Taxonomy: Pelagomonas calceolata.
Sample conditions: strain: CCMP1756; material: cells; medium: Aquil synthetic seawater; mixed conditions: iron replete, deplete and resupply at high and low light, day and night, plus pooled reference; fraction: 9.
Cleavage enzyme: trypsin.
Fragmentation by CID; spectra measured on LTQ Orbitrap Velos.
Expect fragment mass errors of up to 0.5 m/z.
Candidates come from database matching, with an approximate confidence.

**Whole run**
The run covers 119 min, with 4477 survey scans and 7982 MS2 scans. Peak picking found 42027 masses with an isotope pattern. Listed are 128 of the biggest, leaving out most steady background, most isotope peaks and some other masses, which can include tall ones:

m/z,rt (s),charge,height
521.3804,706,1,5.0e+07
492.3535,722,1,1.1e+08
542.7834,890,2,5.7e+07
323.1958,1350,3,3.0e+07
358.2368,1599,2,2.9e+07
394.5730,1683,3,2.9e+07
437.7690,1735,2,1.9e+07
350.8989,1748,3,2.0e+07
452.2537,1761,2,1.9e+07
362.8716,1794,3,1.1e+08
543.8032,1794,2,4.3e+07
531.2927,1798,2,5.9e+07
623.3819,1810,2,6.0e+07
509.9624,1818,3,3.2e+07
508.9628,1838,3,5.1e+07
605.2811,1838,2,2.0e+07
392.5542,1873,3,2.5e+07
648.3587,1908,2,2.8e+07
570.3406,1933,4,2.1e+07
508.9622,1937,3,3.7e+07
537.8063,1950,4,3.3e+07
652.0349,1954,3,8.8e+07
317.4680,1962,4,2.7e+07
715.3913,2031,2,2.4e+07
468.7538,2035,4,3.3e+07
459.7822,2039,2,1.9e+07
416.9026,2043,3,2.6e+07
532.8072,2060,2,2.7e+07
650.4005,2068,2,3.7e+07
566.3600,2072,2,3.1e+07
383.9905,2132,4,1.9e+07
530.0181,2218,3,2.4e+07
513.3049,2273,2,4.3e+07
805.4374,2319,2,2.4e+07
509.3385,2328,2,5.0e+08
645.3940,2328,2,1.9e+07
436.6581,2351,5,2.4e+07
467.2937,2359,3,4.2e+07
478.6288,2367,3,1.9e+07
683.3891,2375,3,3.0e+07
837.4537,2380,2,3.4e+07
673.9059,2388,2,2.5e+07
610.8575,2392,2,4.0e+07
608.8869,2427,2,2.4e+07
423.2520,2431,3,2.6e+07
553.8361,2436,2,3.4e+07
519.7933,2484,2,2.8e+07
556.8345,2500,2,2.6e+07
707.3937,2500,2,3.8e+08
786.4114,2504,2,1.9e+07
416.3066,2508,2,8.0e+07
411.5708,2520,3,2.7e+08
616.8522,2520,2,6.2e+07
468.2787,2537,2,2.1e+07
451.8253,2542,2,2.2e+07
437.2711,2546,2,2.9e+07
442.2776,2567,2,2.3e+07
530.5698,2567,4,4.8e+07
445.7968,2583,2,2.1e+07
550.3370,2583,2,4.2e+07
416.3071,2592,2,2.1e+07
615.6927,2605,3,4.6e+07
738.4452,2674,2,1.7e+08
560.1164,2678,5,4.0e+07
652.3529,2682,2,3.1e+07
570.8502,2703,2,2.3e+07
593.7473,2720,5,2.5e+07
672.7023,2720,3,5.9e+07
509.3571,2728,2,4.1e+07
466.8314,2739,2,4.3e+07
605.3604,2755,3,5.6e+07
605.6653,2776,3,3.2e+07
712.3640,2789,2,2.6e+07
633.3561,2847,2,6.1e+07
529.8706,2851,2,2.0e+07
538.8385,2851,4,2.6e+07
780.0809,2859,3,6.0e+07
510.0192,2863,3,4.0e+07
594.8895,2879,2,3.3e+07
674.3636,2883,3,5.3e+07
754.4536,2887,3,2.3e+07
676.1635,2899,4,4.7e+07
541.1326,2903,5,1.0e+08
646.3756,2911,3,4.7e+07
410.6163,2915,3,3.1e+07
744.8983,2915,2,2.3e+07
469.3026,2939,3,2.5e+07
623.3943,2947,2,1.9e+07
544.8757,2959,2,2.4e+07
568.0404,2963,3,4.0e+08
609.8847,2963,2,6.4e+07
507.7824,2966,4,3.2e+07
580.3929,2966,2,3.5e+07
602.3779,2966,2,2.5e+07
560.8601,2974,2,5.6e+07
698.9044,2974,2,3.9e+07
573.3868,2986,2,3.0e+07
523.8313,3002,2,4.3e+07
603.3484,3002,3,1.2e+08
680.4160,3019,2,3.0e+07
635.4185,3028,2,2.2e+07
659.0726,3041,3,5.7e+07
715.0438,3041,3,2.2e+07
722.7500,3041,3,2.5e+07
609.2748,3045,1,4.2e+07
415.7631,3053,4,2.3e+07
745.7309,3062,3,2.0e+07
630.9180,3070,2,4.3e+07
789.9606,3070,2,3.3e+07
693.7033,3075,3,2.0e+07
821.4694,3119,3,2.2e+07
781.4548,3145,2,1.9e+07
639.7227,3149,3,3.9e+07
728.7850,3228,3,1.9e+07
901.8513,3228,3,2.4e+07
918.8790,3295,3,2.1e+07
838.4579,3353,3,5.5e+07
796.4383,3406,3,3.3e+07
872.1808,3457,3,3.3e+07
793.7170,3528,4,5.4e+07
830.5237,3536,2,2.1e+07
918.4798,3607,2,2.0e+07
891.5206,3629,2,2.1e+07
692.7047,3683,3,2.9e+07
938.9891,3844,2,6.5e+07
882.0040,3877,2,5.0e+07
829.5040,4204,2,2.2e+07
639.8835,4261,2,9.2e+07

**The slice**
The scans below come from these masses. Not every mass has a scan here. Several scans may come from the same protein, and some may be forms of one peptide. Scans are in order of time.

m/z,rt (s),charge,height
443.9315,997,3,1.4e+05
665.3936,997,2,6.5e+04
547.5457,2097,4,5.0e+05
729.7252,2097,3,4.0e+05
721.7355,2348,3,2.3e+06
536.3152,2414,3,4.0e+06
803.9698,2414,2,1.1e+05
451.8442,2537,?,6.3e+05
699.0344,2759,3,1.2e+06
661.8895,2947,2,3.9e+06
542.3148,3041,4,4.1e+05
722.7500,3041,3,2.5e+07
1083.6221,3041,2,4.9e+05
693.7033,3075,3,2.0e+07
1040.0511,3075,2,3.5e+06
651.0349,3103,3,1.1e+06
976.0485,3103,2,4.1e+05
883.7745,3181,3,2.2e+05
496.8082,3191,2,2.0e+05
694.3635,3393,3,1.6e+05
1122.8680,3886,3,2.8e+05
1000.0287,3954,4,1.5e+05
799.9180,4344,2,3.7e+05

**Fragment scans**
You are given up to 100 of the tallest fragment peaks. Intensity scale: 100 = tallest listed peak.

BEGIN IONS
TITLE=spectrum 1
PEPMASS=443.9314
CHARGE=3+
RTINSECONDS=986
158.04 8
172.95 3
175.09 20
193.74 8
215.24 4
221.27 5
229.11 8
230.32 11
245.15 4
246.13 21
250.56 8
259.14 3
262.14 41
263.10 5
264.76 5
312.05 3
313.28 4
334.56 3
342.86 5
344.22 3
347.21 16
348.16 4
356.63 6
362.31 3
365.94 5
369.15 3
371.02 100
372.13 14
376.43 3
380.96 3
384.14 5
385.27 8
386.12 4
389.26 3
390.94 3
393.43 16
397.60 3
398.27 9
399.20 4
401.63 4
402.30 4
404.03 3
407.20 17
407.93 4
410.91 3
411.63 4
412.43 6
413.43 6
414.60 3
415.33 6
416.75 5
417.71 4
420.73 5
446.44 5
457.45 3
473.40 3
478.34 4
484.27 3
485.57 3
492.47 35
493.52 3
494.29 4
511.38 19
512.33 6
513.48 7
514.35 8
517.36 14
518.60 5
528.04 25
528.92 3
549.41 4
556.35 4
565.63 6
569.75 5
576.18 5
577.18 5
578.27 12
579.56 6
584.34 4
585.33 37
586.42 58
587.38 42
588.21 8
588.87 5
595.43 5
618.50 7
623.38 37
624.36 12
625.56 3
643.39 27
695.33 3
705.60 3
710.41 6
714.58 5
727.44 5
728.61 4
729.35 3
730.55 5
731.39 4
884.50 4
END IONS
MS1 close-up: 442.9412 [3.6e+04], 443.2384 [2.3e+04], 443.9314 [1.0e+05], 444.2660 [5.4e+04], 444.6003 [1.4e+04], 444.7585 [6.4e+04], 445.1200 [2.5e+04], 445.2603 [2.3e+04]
Labelled peaks:
| m/z | ion |
|---|---|
| 175.09 | y1 |
| 347.21 | y3 |
| 398.27 | b6-H2O(2+) |
| 407.20 | b6(2+) |
| 457.45 | b2 |
| 492.47 | b8(2+) |
| 511.38 | b3-NH3 |
| 512.33 | b3-NH3 M+1 |
| 517.36 | y5 |
| 528.04 | b9(2+) |
| 578.27 | b10(2+) |
| 884.50 | b7 |
First choice: (+229.16)-RAAPSTAVATR (prob. 0.99)
Protein: Uncharacterized protein (PECAL_5P22480, A0A8J2T1E0)

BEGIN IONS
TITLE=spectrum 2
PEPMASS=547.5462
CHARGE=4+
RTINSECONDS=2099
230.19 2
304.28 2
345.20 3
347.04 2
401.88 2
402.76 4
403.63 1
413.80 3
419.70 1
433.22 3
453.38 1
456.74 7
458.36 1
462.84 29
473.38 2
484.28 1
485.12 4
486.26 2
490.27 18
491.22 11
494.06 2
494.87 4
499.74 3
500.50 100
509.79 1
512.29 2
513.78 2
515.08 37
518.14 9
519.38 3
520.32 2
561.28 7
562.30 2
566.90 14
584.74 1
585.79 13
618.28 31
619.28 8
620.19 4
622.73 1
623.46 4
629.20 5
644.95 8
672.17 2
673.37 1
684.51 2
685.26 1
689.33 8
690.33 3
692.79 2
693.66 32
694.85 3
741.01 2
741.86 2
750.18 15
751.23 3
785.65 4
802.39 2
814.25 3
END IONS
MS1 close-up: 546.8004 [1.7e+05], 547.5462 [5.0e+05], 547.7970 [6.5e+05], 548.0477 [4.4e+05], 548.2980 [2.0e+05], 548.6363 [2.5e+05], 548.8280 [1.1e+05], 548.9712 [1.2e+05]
Labelled peaks:
| m/z | ion |
|---|---|
| 401.88 | y8(2+) |
| 433.22 | y3 |
| 462.84 | b9(3+) |
| 490.27 | y4 |
| 500.50 | b10(3+) or y15(3+) |
| 518.14 | b11-H2O(3+) |
| 561.28 | y5 |
| 562.30 | y5 M+1 |
| 566.90 | b13(3+) or y11-NH3(2+) |
| 585.79 | b14(3+) or b7(2+) |
| 618.28 | y6 |
| 619.28 | y6 M+1 |
| 689.33 | y7 |
| 690.33 | y7 M+1 |
| 693.66 | b9(2+) |
| 750.18 | b10(2+) |
| 785.65 | b11(2+) |
| 814.25 | b12(2+) |
First choice: (+229.16)-K(+229.16)THAAAMSELAGAGEER (prob. 0.99)
Protein: Uncharacterized protein (PECAL_5P22480, A0A8J2T1E0)

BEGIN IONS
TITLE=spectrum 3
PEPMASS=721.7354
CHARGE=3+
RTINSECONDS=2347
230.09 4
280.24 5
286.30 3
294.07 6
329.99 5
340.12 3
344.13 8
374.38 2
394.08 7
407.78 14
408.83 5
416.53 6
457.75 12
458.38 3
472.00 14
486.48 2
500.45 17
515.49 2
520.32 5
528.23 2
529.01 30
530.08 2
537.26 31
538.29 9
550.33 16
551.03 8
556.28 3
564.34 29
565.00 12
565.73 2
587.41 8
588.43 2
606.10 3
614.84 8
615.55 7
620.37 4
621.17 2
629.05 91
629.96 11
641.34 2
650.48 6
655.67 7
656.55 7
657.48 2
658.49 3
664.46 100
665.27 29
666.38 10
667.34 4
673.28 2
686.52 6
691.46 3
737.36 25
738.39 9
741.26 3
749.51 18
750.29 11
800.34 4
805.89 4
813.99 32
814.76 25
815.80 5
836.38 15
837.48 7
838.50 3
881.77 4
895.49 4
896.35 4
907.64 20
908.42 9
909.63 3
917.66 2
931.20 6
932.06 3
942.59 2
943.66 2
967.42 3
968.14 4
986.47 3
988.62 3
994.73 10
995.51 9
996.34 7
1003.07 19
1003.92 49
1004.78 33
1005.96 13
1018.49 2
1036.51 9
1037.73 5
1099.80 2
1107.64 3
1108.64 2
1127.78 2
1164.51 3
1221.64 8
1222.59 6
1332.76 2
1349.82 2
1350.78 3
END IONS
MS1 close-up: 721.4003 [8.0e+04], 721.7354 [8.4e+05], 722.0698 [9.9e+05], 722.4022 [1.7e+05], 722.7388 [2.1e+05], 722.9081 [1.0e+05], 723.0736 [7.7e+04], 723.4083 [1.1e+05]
Labelled peaks:
| m/z | ion |
|---|---|
| 344.13 | b2(2+) |
| 374.38 | y3 |
| 407.78 | b3(2+) |
| 472.00 | b4(2+) |
| 500.45 | b5(2+) |
| 529.01 | b6(2+) |
| 537.26 | y4 |
| 538.29 | y4 M+1 |
| 564.34 | b7(2+) |
| 587.41 | b1 |
| 588.43 | b1 M+1 |
| 629.05 | b8(2+) |
| 658.49 | a2 |
| 664.46 | b9(2+) |
| 686.52 | b2 |
| 737.36 | y6 |
| 738.39 | y6 M+1 |
| 749.51 | b11(2+) |
| 813.99 | b12(2+) |
| 836.38 | y7 |
| 837.48 | y7 M+1 |
| 895.49 | b13(2+) |
| 907.64 | y8 |
| 931.20 | b14(2+) |
| 942.59 | b4 |
| 1036.51 | y9 |
| 1107.64 | y10 |
| 1108.64 | y10 M+1 |
| 1127.78 | b7 |
| 1164.51 | y11 |
| 1221.64 | y12 |
| 1222.59 | y12 M+1 |
First choice: (+229.16)-K(+229.16)VQQGGAEAVAEYAQR (prob. 0.99)
Protein: Histidinol dehydrogenase (PECAL_1P14150, A0A8J2S6Y6)

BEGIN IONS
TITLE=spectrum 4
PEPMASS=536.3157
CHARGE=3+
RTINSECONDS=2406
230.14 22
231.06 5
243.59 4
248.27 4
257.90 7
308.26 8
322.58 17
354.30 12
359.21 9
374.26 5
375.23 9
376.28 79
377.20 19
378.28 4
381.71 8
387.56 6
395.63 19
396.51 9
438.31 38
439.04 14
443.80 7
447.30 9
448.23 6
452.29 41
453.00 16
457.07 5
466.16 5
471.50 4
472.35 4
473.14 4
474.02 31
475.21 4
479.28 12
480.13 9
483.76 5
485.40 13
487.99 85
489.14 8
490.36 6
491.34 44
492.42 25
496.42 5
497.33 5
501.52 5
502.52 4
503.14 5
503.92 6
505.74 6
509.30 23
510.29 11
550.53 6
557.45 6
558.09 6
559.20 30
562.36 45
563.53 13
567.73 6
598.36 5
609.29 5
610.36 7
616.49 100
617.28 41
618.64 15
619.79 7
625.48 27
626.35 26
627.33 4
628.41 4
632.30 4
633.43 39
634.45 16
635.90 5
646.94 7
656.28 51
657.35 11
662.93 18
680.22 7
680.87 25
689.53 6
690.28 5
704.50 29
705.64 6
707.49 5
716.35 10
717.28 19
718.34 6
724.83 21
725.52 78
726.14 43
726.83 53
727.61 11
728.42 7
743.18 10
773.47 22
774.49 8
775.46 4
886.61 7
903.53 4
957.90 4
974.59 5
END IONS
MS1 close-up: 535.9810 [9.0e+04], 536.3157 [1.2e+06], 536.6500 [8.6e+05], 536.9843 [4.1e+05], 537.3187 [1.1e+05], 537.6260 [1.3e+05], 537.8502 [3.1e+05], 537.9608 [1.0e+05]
Labelled peaks:
| m/z | ion |
|---|---|
| 376.28 | y1 |
| 377.20 | y1 M+1 |
| 452.29 | b5(2+) |
| 487.99 | b6(2+) |
| 491.34 | y2 |
| 497.33 | b2-NH3 |
| 559.20 | b8(2+) |
| 562.36 | y3 |
| 563.53 | y3 M+1 |
| 616.49 | b9(2+) |
| 625.48 | y9(2+) or b3-H2O |
| 633.43 | y4 |
| 634.45 | y4 M+1 |
| 704.50 | y5 |
| 705.64 | y5 M+1 |
| 773.47 | b4-NH3 |
| 774.49 | b4-NH3 M+1 |
| 903.53 | b5 |
| 974.59 | b6 |
First choice: (+229.16)-QREFLAAADK(+229.16) (prob. 0.99)
Protein: Uncharacterized protein (PECAL_5P22480, A0A8J2T1E0)

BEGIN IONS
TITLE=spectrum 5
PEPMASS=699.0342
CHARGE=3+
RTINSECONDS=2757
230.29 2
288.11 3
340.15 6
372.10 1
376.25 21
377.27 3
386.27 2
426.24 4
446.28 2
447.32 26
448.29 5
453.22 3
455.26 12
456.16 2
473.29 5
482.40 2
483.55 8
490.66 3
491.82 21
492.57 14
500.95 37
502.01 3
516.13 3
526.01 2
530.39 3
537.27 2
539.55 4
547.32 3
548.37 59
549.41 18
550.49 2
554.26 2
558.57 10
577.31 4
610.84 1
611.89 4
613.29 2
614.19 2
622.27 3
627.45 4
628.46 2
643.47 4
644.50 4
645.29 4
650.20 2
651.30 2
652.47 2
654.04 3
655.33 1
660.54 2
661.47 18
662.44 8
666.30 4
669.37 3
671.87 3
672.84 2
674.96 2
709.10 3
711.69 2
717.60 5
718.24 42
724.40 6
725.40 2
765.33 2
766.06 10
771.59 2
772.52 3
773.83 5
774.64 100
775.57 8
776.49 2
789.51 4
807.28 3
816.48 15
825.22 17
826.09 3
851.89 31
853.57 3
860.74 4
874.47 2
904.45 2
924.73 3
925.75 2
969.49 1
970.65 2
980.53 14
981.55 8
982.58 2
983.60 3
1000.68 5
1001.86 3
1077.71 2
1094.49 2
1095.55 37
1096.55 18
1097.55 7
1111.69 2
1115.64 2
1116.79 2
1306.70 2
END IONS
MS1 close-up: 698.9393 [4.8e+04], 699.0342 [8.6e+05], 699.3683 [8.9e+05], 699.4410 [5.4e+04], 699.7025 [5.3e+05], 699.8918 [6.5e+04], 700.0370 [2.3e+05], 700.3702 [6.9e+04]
Labelled peaks:
| m/z | ion |
|---|---|
| 376.25 | y1 |
| 377.27 | y1 M+1 |
| 447.32 | y2 |
| 455.26 | b6(2+) |
| 491.82 | y7-H2O(2+) |
| 500.95 | y7(2+) |
| 530.39 | y3-H2O |
| 548.37 | y3 |
| 549.41 | y3 M+1 |
| 558.57 | y8(2+) |
| 577.31 | b3 |
| 622.27 | y10(2+) |
| 643.47 | y4-H2O |
| 661.47 | y4 |
| 662.44 | y4 M+1 |
| 718.24 | b11(2+) |
| 724.40 | b4 |
| 725.40 | b4 M+1 |
| 772.52 | y5-NH3 |
| 774.64 | b12(2+) |
| 789.51 | y5 |
| 825.22 | b13(2+) |
| 851.89 | b14-H2O(2+) |
| 980.53 | b7 |
| 981.55 | b7 M+1 |
| 983.60 | y7-NH3 |
| 1000.68 | y7 |
| 1001.86 | y7 M+1 |
| 1095.55 | b8 |
| 1096.55 | b8 M+1 |
| 1115.64 | y8 |
| 1116.79 | y8 M+1 |
| 1306.70 | b10 |
First choice: (+229.16)-AFEM(+15.99)QGADPNQLTAK(+229.16) (prob. 0.99)
Protein: Thioredoxin (PCAL00307_LOCUS10064, A0A7S4E792)

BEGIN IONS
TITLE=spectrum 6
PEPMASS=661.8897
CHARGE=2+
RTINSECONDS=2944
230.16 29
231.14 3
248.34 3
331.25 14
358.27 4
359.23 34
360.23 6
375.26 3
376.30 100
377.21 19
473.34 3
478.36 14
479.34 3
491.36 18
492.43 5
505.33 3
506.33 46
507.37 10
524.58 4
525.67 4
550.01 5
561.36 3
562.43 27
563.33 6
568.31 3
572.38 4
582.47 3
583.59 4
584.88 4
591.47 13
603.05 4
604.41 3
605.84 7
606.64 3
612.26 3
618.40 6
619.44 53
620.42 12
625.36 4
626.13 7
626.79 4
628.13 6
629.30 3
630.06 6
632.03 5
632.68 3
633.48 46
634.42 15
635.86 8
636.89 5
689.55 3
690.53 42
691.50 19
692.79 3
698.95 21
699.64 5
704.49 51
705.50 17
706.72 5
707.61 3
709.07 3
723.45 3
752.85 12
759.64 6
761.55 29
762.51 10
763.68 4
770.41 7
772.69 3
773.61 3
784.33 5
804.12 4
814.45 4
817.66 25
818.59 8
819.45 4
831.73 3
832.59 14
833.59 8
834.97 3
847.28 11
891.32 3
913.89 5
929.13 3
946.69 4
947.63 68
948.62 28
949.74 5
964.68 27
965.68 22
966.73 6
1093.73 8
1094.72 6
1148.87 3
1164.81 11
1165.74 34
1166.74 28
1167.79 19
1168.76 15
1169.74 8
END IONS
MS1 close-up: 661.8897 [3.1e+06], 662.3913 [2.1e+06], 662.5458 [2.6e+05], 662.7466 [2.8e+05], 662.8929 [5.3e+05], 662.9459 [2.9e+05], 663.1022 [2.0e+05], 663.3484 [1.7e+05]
Compared with scan 4, this peptide measures about 284.16 Da lighter. Shared peaks include that scan's y1, y2, y3, y4 and y5. Moved by the same mass: that scan's b5 to 619.44 (b3 here), b6 to 690.53 (b4 here).
Labelled peaks:
| m/z | ion |
|---|---|
| 331.25 | a1 |
| 359.23 | b1 |
| 360.23 | b1 M+1 |
| 376.30 | y1 |
| 377.21 | y1 M+1 |
| 473.34 | y2-H2O |
| 478.36 | a2 |
| 491.36 | y2 |
| 492.43 | y2 M+1 |
| 506.33 | b2 |
| 507.37 | b2 M+1 |
| 562.43 | y3 |
| 563.33 | y3 M+1 |
| 591.47 | a3 |
| 619.44 | b3 |
| 620.42 | b3 M+1 |
| 633.48 | y4 |
| 634.42 | y4 M+1 |
| 690.53 | b4 |
| 691.50 | b4 M+1 |
| 704.49 | y5 |
| 705.50 | y5 M+1 |
| 761.55 | b5 |
| 762.51 | b5 M+1 |
| 814.45 | b6-H2O |
| 817.66 | y6 |
| 818.59 | y6 M+1 |
| 832.59 | b6 |
| 833.59 | b6 M+1 |
| 946.69 | y7-H2O |
| 947.63 | b7 |
| 948.62 | b7 M+1 |
| 964.68 | y7 |
First choice: (+229.16)-EFLAAADK(+229.16) (prob. 0.99)
Protein: Uncharacterized protein (PECAL_5P22480, A0A8J2T1E0)

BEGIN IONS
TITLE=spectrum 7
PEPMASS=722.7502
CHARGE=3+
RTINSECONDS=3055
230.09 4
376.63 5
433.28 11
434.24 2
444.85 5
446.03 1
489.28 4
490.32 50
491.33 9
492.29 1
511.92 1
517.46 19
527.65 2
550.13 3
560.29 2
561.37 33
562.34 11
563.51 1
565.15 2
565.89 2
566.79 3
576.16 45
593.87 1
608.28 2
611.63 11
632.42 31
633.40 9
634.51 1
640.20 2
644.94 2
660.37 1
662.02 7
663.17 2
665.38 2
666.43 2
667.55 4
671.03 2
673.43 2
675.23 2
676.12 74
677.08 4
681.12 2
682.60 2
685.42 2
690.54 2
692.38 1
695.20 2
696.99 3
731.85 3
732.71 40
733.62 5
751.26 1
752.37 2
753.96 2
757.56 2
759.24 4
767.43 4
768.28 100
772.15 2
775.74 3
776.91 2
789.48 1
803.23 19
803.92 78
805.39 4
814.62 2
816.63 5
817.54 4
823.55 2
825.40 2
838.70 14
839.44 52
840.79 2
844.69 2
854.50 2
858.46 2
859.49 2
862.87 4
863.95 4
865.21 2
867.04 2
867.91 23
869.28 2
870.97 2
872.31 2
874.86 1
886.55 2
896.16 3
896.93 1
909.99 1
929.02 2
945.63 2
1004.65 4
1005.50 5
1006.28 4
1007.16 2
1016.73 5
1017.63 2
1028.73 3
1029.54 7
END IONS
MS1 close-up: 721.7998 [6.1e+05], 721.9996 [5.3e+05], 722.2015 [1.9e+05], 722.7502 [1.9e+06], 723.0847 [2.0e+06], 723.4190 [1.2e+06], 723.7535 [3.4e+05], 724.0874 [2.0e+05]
Labelled peaks:
| m/z | ion |
|---|---|
| 433.28 | y2 |
| 434.24 | y2 M+1 |
| 444.85 | b4(2+) |
| 490.32 | y3 |
| 491.33 | y3 M+1 |
| 561.37 | y4 |
| 562.34 | y4 M+1 |
| 576.16 | b6(2+) |
| 611.63 | b7(2+) |
| 632.42 | y5 |
| 633.40 | y5 M+1 |
| 676.12 | b8(2+) |
| 685.42 | y6-H2O |
| 732.71 | b9(2+) |
| 768.28 | b10(2+) |
| 803.92 | b11(2+) |
| 816.63 | y7 |
| 839.44 | b12(2+) |
| 867.91 | b13(2+) |
| 896.16 | b14(2+) |
| 945.63 | y8 |
| 1016.73 | y9 |
First choice: (+229.16)-TK(+229.16)AEFDAELAAAGGK(+229.16) (prob. 0.99)
Protein: Thioredoxin (PCAL00307_LOCUS10064, A0A7S4E792)

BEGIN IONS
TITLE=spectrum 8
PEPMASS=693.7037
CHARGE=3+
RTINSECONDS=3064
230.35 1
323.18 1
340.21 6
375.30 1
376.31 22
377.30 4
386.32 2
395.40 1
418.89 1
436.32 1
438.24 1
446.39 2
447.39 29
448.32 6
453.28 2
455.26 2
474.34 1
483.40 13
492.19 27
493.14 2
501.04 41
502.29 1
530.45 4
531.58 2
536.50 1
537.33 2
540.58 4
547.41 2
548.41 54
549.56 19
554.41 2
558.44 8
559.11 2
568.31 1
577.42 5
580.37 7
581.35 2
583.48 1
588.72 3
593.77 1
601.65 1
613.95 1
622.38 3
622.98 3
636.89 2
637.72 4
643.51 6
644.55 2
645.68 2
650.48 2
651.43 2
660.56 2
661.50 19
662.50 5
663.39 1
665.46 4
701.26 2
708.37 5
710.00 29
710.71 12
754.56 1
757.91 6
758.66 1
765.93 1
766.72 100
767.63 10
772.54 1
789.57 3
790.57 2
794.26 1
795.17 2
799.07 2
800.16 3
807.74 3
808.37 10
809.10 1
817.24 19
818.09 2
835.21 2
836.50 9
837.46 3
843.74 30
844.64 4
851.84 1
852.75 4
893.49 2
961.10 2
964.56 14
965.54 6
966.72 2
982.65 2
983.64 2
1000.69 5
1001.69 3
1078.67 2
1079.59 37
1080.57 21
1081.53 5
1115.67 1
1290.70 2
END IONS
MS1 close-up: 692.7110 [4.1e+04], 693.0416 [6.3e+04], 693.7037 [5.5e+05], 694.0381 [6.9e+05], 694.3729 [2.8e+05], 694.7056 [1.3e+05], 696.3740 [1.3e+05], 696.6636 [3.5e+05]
Relative to scan 5, the neutral mass is about 15.99 Da lighter. Recurring here: that scan's y2, y3, y4, y5, y7, y7(2+), y8(2+) and y10(2+). Shifted by that mass, divided by the ion's charge: that scan's b4 to 708.37, b7 to 964.56, b8 to 1079.59, b10 to 1290.70, b11(2+) to 710.00.
Labelled peaks:
| m/z | ion |
|---|---|
| 376.31 | y1 |
| 377.30 | y1 M+1 |
| 447.39 | y2 |
| 492.19 | y7-H2O(2+) or y7-NH3(2+) |
| 501.04 | y7(2+) |
| 530.45 | y3-H2O |
| 548.41 | y3 |
| 549.56 | y3 M+1 |
| 558.44 | y8(2+) |
| 577.42 | b3 |
| 622.38 | y10(2+) |
| 636.89 | b10-H2O(2+) |
| 643.51 | y4-H2O |
| 661.50 | y4 |
| 662.50 | y4 M+1 |
| 708.37 | b4 |
| 710.00 | b11(2+) |
| 766.72 | b12(2+) |
| 789.57 | y5 |
| 790.57 | y5 M+1 |
| 817.24 | b13(2+) |
| 836.50 | b5 |
| 837.46 | b5 M+1 |
| 843.74 | b14-H2O(2+) |
| 964.56 | b7 |
| 965.54 | b7 M+1 |
| 1000.69 | y7 |
| 1001.69 | y7 M+1 |
| 1079.59 | b8 |
| 1080.57 | b8 M+1 |
| 1290.70 | b10 |
First choice: (+229.16)-AFEMQGADPNQLTAK(+229.16) (prob. 0.99)
Protein: Thioredoxin (PCAL00307_LOCUS10064, A0A7S4E792)

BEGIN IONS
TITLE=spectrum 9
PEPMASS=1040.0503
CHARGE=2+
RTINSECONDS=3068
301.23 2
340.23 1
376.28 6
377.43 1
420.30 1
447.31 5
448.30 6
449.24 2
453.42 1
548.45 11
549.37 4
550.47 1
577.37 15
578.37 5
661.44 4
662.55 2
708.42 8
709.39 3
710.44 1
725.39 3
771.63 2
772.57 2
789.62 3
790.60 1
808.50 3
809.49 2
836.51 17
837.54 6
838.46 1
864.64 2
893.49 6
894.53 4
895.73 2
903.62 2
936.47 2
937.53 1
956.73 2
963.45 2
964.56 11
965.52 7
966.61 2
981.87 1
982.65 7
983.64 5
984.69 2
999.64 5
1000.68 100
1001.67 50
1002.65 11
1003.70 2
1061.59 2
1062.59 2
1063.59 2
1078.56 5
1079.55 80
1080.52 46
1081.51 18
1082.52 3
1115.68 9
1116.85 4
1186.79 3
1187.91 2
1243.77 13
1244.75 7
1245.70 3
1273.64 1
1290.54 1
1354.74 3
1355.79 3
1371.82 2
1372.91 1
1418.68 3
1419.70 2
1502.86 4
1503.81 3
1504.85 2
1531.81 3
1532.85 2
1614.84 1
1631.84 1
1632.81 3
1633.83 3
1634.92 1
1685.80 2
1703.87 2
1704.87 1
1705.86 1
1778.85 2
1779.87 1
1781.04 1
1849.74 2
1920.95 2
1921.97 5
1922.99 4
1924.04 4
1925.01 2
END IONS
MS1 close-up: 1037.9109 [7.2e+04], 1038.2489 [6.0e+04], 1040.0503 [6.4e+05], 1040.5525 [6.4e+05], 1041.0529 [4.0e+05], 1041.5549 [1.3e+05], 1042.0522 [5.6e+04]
The same neutral mass as scan 8, in a different charge state and at about the same time. Recurring here: that scan's b7, b8, y1, y2, y3, y4, y5 and y7.
Labelled peaks:
| m/z | ion |
|---|---|
| 376.28 | y1 |
| 377.43 | y1 M+1 |
| 447.31 | y2 |
| 448.30 | b2 |
| 449.24 | b2 M+1 |
| 548.45 | y3 |
| 577.37 | b3 |
| 578.37 | b3 M+1 |
| 661.44 | y4 |
| 662.55 | y4 M+1 |
| 708.42 | b4 |
| 709.39 | b4 M+1 |
| 789.62 | y5 |
| 790.60 | y5 M+1 |
| 808.50 | a5 |
| 836.51 | b5 |
| 837.54 | b5 M+1 |
| 893.49 | b6 |
| 894.53 | b6 M+1 |
| 903.62 | y6 |
| 964.56 | b7 |
| 965.52 | b7 M+1 |
| 982.65 | y7-H2O |
| 1000.68 | y7 |
| 1001.67 | y7 M+1 |
| 1061.59 | b8-H2O |
| 1062.59 | b8-NH3 |
| 1063.59 | b8-NH3 M+1 |
| 1079.55 | b8 |
| 1080.52 | b8 M+1 |
| 1115.68 | y8 |
| 1116.85 | y8 M+1 |
| 1186.79 | y9 |
| 1187.91 | y9 M+1 |
| 1243.77 | y10 |
| 1244.75 | y10 M+1 |
| 1354.74 | y11-NH3 |
| 1355.79 | y11-NH3 M+1 |
| 1418.68 | b11 |
| 1419.70 | b11 M+1 |
| 1502.86 | y12 |
| 1531.81 | b12 |
| 1532.85 | b12 M+1 |
| 1632.81 | b13 |
| 1633.83 | b13 M+1 |
| 1703.87 | b14 |
| 1704.87 | b14 M+1 |
First choice: (+229.16)-AFEMQGADPNQLTAK(+229.16) (prob. 0.99)
Protein: Thioredoxin (PCAL00307_LOCUS10064, A0A7S4E792)

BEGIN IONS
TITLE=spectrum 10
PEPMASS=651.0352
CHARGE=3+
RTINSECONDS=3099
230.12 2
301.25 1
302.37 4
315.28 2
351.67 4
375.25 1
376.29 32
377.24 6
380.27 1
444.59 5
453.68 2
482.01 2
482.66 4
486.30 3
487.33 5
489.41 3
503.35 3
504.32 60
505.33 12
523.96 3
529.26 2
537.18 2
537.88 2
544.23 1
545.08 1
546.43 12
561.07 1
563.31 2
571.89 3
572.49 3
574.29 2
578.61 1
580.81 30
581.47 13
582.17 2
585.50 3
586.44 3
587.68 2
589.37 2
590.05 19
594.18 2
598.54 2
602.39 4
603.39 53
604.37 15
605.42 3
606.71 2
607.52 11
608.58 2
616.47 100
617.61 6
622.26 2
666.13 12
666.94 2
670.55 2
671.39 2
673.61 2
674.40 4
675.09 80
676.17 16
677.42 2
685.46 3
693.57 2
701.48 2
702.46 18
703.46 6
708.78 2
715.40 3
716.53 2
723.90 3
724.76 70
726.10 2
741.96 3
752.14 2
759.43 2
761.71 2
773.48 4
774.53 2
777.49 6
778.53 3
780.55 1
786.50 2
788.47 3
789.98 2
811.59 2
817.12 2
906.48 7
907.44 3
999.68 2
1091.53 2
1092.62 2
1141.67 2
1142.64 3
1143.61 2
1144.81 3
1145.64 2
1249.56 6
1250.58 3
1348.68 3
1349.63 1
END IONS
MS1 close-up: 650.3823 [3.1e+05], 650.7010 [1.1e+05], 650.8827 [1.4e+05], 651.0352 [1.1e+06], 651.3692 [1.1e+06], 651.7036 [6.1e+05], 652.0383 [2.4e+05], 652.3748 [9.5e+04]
Labelled peaks:
| m/z | ion |
|---|---|
| 376.29 | y1 |
| 487.33 | y2-NH3 |
| 504.32 | y2 |
| 505.33 | y2 M+1 |
| 546.43 | b8(2+) |
| 563.31 | b3 |
| 580.81 | b9-H2O(2+) |
| 590.05 | b9(2+) |
| 603.39 | y3 |
| 604.37 | y3 M+1 |
| 616.47 | b10-H2O(2+) |
| 666.13 | b11-H2O(2+) |
| 675.09 | b11(2+) |
| 685.46 | y4-NH3 |
| 702.46 | y4 |
| 703.46 | y4 M+1 |
| 715.40 | b12-H2O(2+) |
| 724.76 | b12(2+) |
| 773.48 | y5 |
| 774.53 | y5 M+1 |
| 777.49 | b5 |
| 778.53 | b5 M+1 |
| 906.48 | b6 |
| 907.44 | b6 M+1 |
| 1091.53 | b8 |
| 1092.62 | b8 M+1 |
| 1249.56 | b10 |
| 1250.58 | b10 M+1 |
| 1348.68 | b11 |
| 1349.63 | b11 M+1 |
First choice: (+229.16)-FGELTEGQSAVVQK(+229.16) (prob. 0.99)
Protein: Histidinol dehydrogenase (PECAL_1P14150, A0A8J2S6Y6)

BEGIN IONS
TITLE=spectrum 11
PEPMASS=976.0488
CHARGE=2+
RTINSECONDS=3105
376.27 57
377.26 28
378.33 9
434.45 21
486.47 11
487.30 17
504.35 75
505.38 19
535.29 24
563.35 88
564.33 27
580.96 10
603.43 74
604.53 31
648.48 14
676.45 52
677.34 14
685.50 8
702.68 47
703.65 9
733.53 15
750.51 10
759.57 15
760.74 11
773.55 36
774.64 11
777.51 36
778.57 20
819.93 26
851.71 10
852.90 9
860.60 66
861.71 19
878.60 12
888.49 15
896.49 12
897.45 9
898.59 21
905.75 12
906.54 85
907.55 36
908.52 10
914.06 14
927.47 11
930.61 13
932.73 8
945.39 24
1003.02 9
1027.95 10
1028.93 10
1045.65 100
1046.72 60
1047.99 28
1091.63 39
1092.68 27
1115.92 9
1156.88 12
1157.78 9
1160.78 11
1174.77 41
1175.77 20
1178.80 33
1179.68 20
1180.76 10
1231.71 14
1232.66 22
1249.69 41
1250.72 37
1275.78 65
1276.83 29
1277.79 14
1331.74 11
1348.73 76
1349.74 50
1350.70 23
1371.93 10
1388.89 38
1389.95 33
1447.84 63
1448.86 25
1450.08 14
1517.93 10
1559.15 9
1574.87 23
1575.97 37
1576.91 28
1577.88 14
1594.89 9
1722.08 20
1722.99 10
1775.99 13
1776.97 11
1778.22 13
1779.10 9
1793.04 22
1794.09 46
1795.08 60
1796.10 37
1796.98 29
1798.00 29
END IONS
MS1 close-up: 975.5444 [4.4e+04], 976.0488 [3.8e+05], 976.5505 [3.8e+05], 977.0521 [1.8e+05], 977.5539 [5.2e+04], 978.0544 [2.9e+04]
The same neutral mass as scan 10, at another charge and at about the same time. The peaks in common include scan 10's b8, b10, b11, y1, y2, y3, y4 and y5.
Labelled peaks:
| m/z | ion |
|---|---|
| 376.27 | y1 |
| 377.26 | b1 |
| 378.33 | b1 M+1 |
| 434.45 | b2 |
| 504.35 | y2 |
| 505.38 | y2 M+1 |
| 535.29 | a3 |
| 563.35 | b3 |
| 564.33 | b3 M+1 |
| 603.43 | y3 |
| 604.53 | y3 M+1 |
| 648.48 | a4 |
| 676.45 | b4 |
| 677.34 | b4 M+1 |
| 685.50 | y4-NH3 |
| 702.68 | y4 |
| 703.65 | y4 M+1 |
| 759.57 | b5-H2O or y12(2+) |
| 773.55 | y5 |
| 774.64 | y5 M+1 |
| 777.51 | b5 |
| 778.57 | b5 M+1 |
| 860.60 | y6 |
| 861.71 | y6 M+1 |
| 878.60 | a6 |
| 888.49 | b6-H2O |
| 906.54 | b6 |
| 907.55 | b6 M+1 |
| 1045.65 | y8 |
| 1046.72 | y8 M+1 |
| 1091.63 | b8 |
| 1092.68 | b8 M+1 |
| 1174.77 | y9 |
| 1175.77 | y9 M+1 |
| 1178.80 | b9 |
| 1179.68 | b9 M+1 |
| 1231.71 | b10-H2O |
| 1232.66 | b10-NH3 |
| 1249.69 | b10 |
| 1250.72 | b10 M+1 |
| 1275.78 | y10 |
| 1276.83 | y10 M+1 |
| 1331.74 | b11-NH3 |
| 1348.73 | b11 |
| 1349.74 | b11 M+1 |
| 1388.89 | y11 |
| 1389.95 | y11 M+1 |
| 1447.84 | b12 |
| 1448.86 | b12 M+1 |
| 1517.93 | y12 |
| 1574.87 | y13 |
| 1575.97 | b13 |
| 1576.91 | b13 M+1 |
First choice: (+229.16)-FGELTEGQSAVVQK(+229.16) (prob. 0.99)
Protein: Histidinol dehydrogenase (PECAL_1P14150, A0A8J2S6Y6)

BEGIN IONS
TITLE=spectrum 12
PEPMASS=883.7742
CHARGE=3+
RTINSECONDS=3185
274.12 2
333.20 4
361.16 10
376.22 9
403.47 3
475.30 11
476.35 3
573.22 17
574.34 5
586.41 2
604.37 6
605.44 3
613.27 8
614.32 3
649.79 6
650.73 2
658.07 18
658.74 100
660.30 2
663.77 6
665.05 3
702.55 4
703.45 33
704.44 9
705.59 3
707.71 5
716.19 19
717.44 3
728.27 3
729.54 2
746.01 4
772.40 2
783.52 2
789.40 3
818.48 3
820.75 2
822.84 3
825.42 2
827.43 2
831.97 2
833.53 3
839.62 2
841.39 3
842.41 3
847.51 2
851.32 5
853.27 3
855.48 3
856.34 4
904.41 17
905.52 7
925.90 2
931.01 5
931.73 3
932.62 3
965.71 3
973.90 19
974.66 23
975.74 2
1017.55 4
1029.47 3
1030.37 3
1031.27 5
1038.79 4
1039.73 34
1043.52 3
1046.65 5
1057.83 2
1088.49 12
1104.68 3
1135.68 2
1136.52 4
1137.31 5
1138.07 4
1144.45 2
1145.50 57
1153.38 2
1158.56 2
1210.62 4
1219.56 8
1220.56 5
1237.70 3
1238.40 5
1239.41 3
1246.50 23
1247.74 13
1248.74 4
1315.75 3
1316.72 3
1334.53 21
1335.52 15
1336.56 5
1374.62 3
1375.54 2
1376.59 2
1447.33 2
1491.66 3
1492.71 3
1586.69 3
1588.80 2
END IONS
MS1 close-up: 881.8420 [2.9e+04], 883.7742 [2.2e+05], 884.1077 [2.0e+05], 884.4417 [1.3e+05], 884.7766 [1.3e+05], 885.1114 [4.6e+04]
Labelled peaks:
| m/z | ion |
|---|---|
| 333.20 | a1 |
| 361.16 | b1 |
| 376.22 | y1 |
| 475.30 | y2 |
| 476.35 | y2 M+1 |
| 573.22 | b3 |
| 574.34 | b3 M+1 |
| 604.37 | y3 |
| 605.44 | y3 M+1 |
| 658.07 | y15-H2O(3+) or y9(2+) |
| 660.30 | b4 |
| 703.45 | y4 |
| 704.44 | y4 M+1 |
| 716.19 | y10(2+) |
| 789.40 | b5 |
| 818.48 | y5 |
| 904.41 | b6 |
| 905.52 | b6 M+1 |
| 931.01 | y14(2+) |
| 973.90 | b15(2+) |
| 1017.55 | b7 |
| 1029.47 | y7-NH3 |
| 1046.65 | y7 |
| 1145.50 | y18(2+) |
| 1219.56 | b9 |
| 1220.56 | b9 M+1 |
| 1315.75 | y9 |
| 1316.72 | y9 M+1 |
| 1334.53 | b10 |
| 1335.52 | b10 M+1 |
First choice: (+229.16)-MPDSEDLSDDLRNNDVEVK(+229.16) (prob. 0.99)
Protein: Cytochrome P450 (PCAL00307_LOCUS22216, A0A7S4A826)

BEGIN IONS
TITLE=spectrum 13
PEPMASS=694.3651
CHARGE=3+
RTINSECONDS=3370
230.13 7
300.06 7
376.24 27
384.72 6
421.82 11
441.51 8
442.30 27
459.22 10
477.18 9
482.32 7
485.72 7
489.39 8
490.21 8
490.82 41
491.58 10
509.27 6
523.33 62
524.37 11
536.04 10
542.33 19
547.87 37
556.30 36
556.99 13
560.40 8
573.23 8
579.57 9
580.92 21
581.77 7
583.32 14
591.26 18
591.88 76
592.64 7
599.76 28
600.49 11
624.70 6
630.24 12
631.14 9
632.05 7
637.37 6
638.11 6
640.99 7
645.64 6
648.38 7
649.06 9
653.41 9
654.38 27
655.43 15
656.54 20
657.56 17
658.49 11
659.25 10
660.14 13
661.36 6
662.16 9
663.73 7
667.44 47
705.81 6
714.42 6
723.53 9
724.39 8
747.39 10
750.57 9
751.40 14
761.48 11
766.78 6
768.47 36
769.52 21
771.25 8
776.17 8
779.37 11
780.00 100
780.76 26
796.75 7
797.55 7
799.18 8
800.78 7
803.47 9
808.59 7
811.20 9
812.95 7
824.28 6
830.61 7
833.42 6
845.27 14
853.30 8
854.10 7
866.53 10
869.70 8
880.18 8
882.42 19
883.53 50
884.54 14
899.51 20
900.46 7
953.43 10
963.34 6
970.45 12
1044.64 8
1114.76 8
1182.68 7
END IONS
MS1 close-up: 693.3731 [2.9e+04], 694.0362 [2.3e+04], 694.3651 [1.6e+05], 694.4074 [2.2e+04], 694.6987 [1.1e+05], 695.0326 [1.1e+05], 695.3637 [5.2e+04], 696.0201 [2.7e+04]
Labelled peaks: no ion series assigned
First choice: unknown

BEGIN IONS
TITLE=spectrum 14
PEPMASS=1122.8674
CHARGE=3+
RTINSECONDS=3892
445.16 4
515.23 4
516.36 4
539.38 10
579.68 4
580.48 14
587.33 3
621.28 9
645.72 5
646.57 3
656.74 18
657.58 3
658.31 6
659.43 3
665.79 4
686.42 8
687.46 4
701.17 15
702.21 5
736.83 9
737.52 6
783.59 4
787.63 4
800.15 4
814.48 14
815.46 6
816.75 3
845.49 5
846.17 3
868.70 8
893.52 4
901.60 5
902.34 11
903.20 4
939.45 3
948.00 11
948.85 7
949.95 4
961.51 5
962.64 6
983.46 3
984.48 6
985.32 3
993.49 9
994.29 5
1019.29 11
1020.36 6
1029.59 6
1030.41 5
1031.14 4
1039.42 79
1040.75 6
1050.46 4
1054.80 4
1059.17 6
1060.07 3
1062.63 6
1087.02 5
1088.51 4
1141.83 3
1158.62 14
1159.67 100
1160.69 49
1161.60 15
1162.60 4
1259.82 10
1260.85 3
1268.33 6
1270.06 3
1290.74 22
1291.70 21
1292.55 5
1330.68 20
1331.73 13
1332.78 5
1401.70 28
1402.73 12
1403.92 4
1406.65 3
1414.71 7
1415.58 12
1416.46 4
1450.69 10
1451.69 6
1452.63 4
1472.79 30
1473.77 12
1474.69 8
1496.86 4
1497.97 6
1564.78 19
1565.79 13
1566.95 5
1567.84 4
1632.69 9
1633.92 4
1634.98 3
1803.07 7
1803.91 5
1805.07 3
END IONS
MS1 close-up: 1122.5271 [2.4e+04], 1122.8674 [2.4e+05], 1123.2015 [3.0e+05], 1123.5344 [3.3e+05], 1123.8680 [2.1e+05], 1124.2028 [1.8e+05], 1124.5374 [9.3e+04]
Labelled peaks:
| m/z | ion |
|---|---|
| 539.38 | y2 |
| 580.48 | y7(2+) |
| 658.31 | b4 |
| 659.43 | b4 M+1 |
| 686.42 | y3 |
| 687.46 | y3 M+1 |
| 736.83 | b12(2+) |
| 814.48 | y4 |
| 815.46 | y4 M+1 |
| 845.49 | b14(2+) |
| 901.60 | b6 |
| 902.34 | b15(2+) |
| 948.00 | y13(2+) |
| 961.51 | y5 |
| 983.46 | y14(2+) |
| 1019.29 | y15(2+) |
| 1029.59 | b7 |
| 1030.41 | b7 M+1 |
| 1039.42 | b17(2+) |
| 1062.63 | y6 |
| 1158.62 | b8 |
| 1159.67 | y7 |
| 1160.69 | y7 M+1 |
| 1290.74 | y8 |
| 1291.70 | y8 M+1 |
| 1330.68 | b10 |
| 1331.73 | b10 M+1 |
| 1401.70 | b11 |
| 1402.73 | b11 M+1 |
| 1414.71 | b23(2+) |
| 1450.69 | y9 |
| 1451.69 | y9 M+1 |
| 1472.79 | b12 |
| 1473.77 | b12 M+1 |
| 1564.78 | y10 |
| 1565.79 | y10 M+1 |
| 1632.69 | b13 |
First choice: (+229.16)-VDVDENQETAAAC(+57.02)GINC(+57.02)MPTFQFYK(+229.16) (prob. 0.99)
Protein: Thioredoxin (PCAL00307_LOCUS10064, A0A7S4E792)

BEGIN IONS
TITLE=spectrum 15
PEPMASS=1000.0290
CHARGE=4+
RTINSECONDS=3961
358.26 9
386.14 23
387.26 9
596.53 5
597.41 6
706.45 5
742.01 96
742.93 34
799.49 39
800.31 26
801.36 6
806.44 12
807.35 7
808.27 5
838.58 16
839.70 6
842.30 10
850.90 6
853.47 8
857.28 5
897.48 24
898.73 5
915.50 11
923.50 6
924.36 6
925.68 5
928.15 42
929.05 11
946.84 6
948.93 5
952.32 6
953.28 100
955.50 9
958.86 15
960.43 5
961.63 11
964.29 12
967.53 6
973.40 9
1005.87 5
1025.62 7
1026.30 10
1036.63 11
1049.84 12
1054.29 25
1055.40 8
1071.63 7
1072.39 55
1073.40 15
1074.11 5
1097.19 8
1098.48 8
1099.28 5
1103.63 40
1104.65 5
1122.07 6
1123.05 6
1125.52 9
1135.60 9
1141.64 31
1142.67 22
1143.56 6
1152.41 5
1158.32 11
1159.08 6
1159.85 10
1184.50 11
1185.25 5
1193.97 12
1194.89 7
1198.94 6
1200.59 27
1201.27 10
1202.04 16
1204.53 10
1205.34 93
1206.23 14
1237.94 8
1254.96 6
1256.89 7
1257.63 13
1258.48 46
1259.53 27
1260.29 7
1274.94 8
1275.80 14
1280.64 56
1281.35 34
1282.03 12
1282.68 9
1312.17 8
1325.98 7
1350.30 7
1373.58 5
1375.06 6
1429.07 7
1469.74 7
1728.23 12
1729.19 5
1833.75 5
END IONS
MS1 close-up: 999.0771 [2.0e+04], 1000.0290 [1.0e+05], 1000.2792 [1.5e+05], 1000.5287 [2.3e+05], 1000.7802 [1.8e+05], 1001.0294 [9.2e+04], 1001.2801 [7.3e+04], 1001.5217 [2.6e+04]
Labelled peaks:
| m/z | ion |
|---|---|
| 358.26 | a2 |
| 386.14 | b2 |
| 596.53 | b4 |
| 742.01 | y11(2+) |
| 799.49 | y12(2+) |
| 806.44 | b11(2+) |
| 838.58 | b6 |
| 839.70 | b6 M+1 |
| 842.30 | b12(2+) |
| 897.48 | a7 |
| 923.50 | y8 |
| 925.68 | b7 |
| 928.15 | b14(2+) |
| 953.28 | y22(3+) |
| 964.29 | y15(2+) |
| 1054.29 | y9 |
| 1055.40 | y9 M+1 |
| 1072.39 | y17(2+) |
| 1097.19 | y26(3+) |
| 1098.48 | b25(3+) |
| 1125.52 | y10 |
| 1141.64 | b9 |
| 1142.67 | b9 M+1 |
| 1158.32 | y19(2+) |
| 1193.97 | y20(2+) |
| 1200.59 | b19(2+) |
| 1258.48 | b20(2+) |
First choice: (+229.16)-GVPILESTDIK(+229.16)AGDSETLDDK(+229.16)AMAFAGEC(+57.02)LR (prob. 0.99)
Protein: Histidinol dehydrogenase (PECAL_1P14150, A0A8J2S6Y6)

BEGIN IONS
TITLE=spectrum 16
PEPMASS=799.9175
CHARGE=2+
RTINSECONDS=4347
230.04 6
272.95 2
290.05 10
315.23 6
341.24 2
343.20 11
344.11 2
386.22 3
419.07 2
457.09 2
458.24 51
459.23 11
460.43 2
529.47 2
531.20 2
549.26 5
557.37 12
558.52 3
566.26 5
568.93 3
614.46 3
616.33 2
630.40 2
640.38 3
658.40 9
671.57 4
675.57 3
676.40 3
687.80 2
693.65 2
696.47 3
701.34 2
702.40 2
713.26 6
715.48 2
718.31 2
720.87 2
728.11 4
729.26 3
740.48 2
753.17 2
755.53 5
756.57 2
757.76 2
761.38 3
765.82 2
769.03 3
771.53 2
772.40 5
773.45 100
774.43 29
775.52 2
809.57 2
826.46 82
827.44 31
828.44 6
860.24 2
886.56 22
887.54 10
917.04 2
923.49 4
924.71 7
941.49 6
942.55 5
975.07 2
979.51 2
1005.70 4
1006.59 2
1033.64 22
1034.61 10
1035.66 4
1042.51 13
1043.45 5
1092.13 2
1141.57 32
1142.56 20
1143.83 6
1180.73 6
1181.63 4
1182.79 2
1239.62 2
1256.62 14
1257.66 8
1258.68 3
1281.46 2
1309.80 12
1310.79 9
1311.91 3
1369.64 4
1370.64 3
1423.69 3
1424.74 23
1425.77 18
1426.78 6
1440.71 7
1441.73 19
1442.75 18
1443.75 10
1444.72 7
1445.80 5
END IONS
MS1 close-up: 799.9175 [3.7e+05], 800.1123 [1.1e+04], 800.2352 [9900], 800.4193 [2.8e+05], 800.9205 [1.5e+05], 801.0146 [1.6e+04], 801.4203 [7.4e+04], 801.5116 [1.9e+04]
Labelled peaks:
| m/z | ion |
|---|---|
| 290.05 | y2 |
| 315.23 | a1 |
| 343.20 | b1 |
| 458.24 | b2 |
| 459.23 | b2 M+1 |
| 549.26 | y4-NH3 |
| 557.37 | b3 |
| 558.52 | b3 M+1 |
| 566.26 | y4 |
| 640.38 | b4-H2O |
| 658.40 | b4 |
| 713.26 | y5 |
| 755.53 | b5-H2O |
| 756.57 | b5-H2O M+1 |
| 773.45 | b5 |
| 774.43 | b5 M+1 |
| 826.46 | y6 |
| 827.44 | y6 M+1 |
| 886.56 | b6 |
| 887.54 | b6 M+1 |
| 923.49 | y7-H2O |
| 941.49 | y7 |
| 942.55 | y7 M+1 |
| 1033.64 | b7 |
| 1034.61 | b7 M+1 |
| 1042.51 | y8 |
| 1043.45 | y8 M+1 |
| 1141.57 | y9 |
| 1142.56 | y9 M+1 |
| 1180.73 | b8 |
| 1181.63 | b8 M+1 |
| 1256.62 | y10 |
| 1257.66 | y10 M+1 |
| 1309.80 | b9 |
| 1310.79 | b9 M+1 |
| 1424.74 | b10 |
| 1425.77 | b10 M+1 |
First choice: (+229.16)-LDVTDLFFEDR (prob. 0.99)
Protein: Nitroreductase domain-containing protein (PECAL_1P24540, A0A8J2SEC5)

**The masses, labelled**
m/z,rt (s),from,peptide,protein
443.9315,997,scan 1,(+229.16)-RAAPSTAVATR,Uncharacterized protein (A0A8J2T1E0)
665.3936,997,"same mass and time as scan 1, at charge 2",(+229.16)-RAAPSTAVATR,Uncharacterized protein (A0A8J2T1E0)
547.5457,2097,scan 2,(+229.16)-K(+229.16)THAAAMSELAGAGEER,Uncharacterized protein (A0A8J2T1E0)
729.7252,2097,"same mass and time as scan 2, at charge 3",(+229.16)-K(+229.16)THAAAMSELAGAGEER,Uncharacterized protein (A0A8J2T1E0)
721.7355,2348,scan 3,(+229.16)-K(+229.16)VQQGGAEAVAEYAQR,Histidinol dehydrogenase (A0A8J2S6Y6)
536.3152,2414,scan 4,(+229.16)-QREFLAAADK(+229.16),Uncharacterized protein (A0A8J2T1E0)
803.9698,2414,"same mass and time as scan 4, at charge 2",(+229.16)-QREFLAAADK(+229.16),Uncharacterized protein (A0A8J2T1E0)
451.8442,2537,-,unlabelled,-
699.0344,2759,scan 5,(+229.16)-AFEM(+15.99)QGADPNQLTAK(+229.16),Thioredoxin (A0A7S4E792)
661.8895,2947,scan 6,(+229.16)-EFLAAADK(+229.16),Uncharacterized protein (A0A8J2T1E0)
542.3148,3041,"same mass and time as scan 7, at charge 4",(+229.16)-TK(+229.16)AEFDAELAAAGGK(+229.16),Thioredoxin (A0A7S4E792)
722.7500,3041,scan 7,(+229.16)-TK(+229.16)AEFDAELAAAGGK(+229.16),Thioredoxin (A0A7S4E792)
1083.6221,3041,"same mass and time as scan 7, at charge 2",(+229.16)-TK(+229.16)AEFDAELAAAGGK(+229.16),Thioredoxin (A0A7S4E792)
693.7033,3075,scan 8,(+229.16)-AFEMQGADPNQLTAK(+229.16),Thioredoxin (A0A7S4E792)
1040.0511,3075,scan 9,(+229.16)-AFEMQGADPNQLTAK(+229.16),Thioredoxin (A0A7S4E792)
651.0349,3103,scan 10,(+229.16)-FGELTEGQSAVVQK(+229.16),Histidinol dehydrogenase (A0A8J2S6Y6)
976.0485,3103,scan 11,(+229.16)-FGELTEGQSAVVQK(+229.16),Histidinol dehydrogenase (A0A8J2S6Y6)
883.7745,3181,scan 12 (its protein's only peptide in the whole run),(+229.16)-MPDSEDLSDDLRNNDVEVK(+229.16),Cytochrome P450 (A0A7S4A826) (rests on one peptide)
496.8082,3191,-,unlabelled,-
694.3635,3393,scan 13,unlabelled,-
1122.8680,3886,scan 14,(+229.16)-VDVDENQETAAAC(+57.02)GINC(+57.02)MPTFQFYK(+229.16),Thioredoxin (A0A7S4E792)
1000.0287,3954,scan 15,(+229.16)-GVPILESTDIK(+229.16)AGDSETLDDK(+229.16)AMAFAGEC(+57.02)LR,Histidinol dehydrogenase (A0A8J2S6Y6)
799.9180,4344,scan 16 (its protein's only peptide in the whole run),(+229.16)-LDVTDLFFEDR,Nitroreductase domain-containing protein (A0A8J2SEC5) (rests on one peptide)

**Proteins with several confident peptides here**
- Scans 1, 2, 4 and 6: 4 peptides of Uncharacterized protein (PECAL_5P22480, A0A8J2T1E0). These scans cover residues 57-67 and 176-202 of its 431 residues.
- Scans 3, 10, 11 and 15: 3 peptides of Histidinol dehydrogenase (PECAL_1P14150, A0A8J2S6Y6). These scans cover residues 2-62 of its 441 residues.
- Scans 5, 7, 8, 9 and 14: 3 peptides of Thioredoxin (PCAL00307_LOCUS10064, A0A7S4E792). These scans cover residues 82-96, 132-156 and 161-175 of its 180 residues.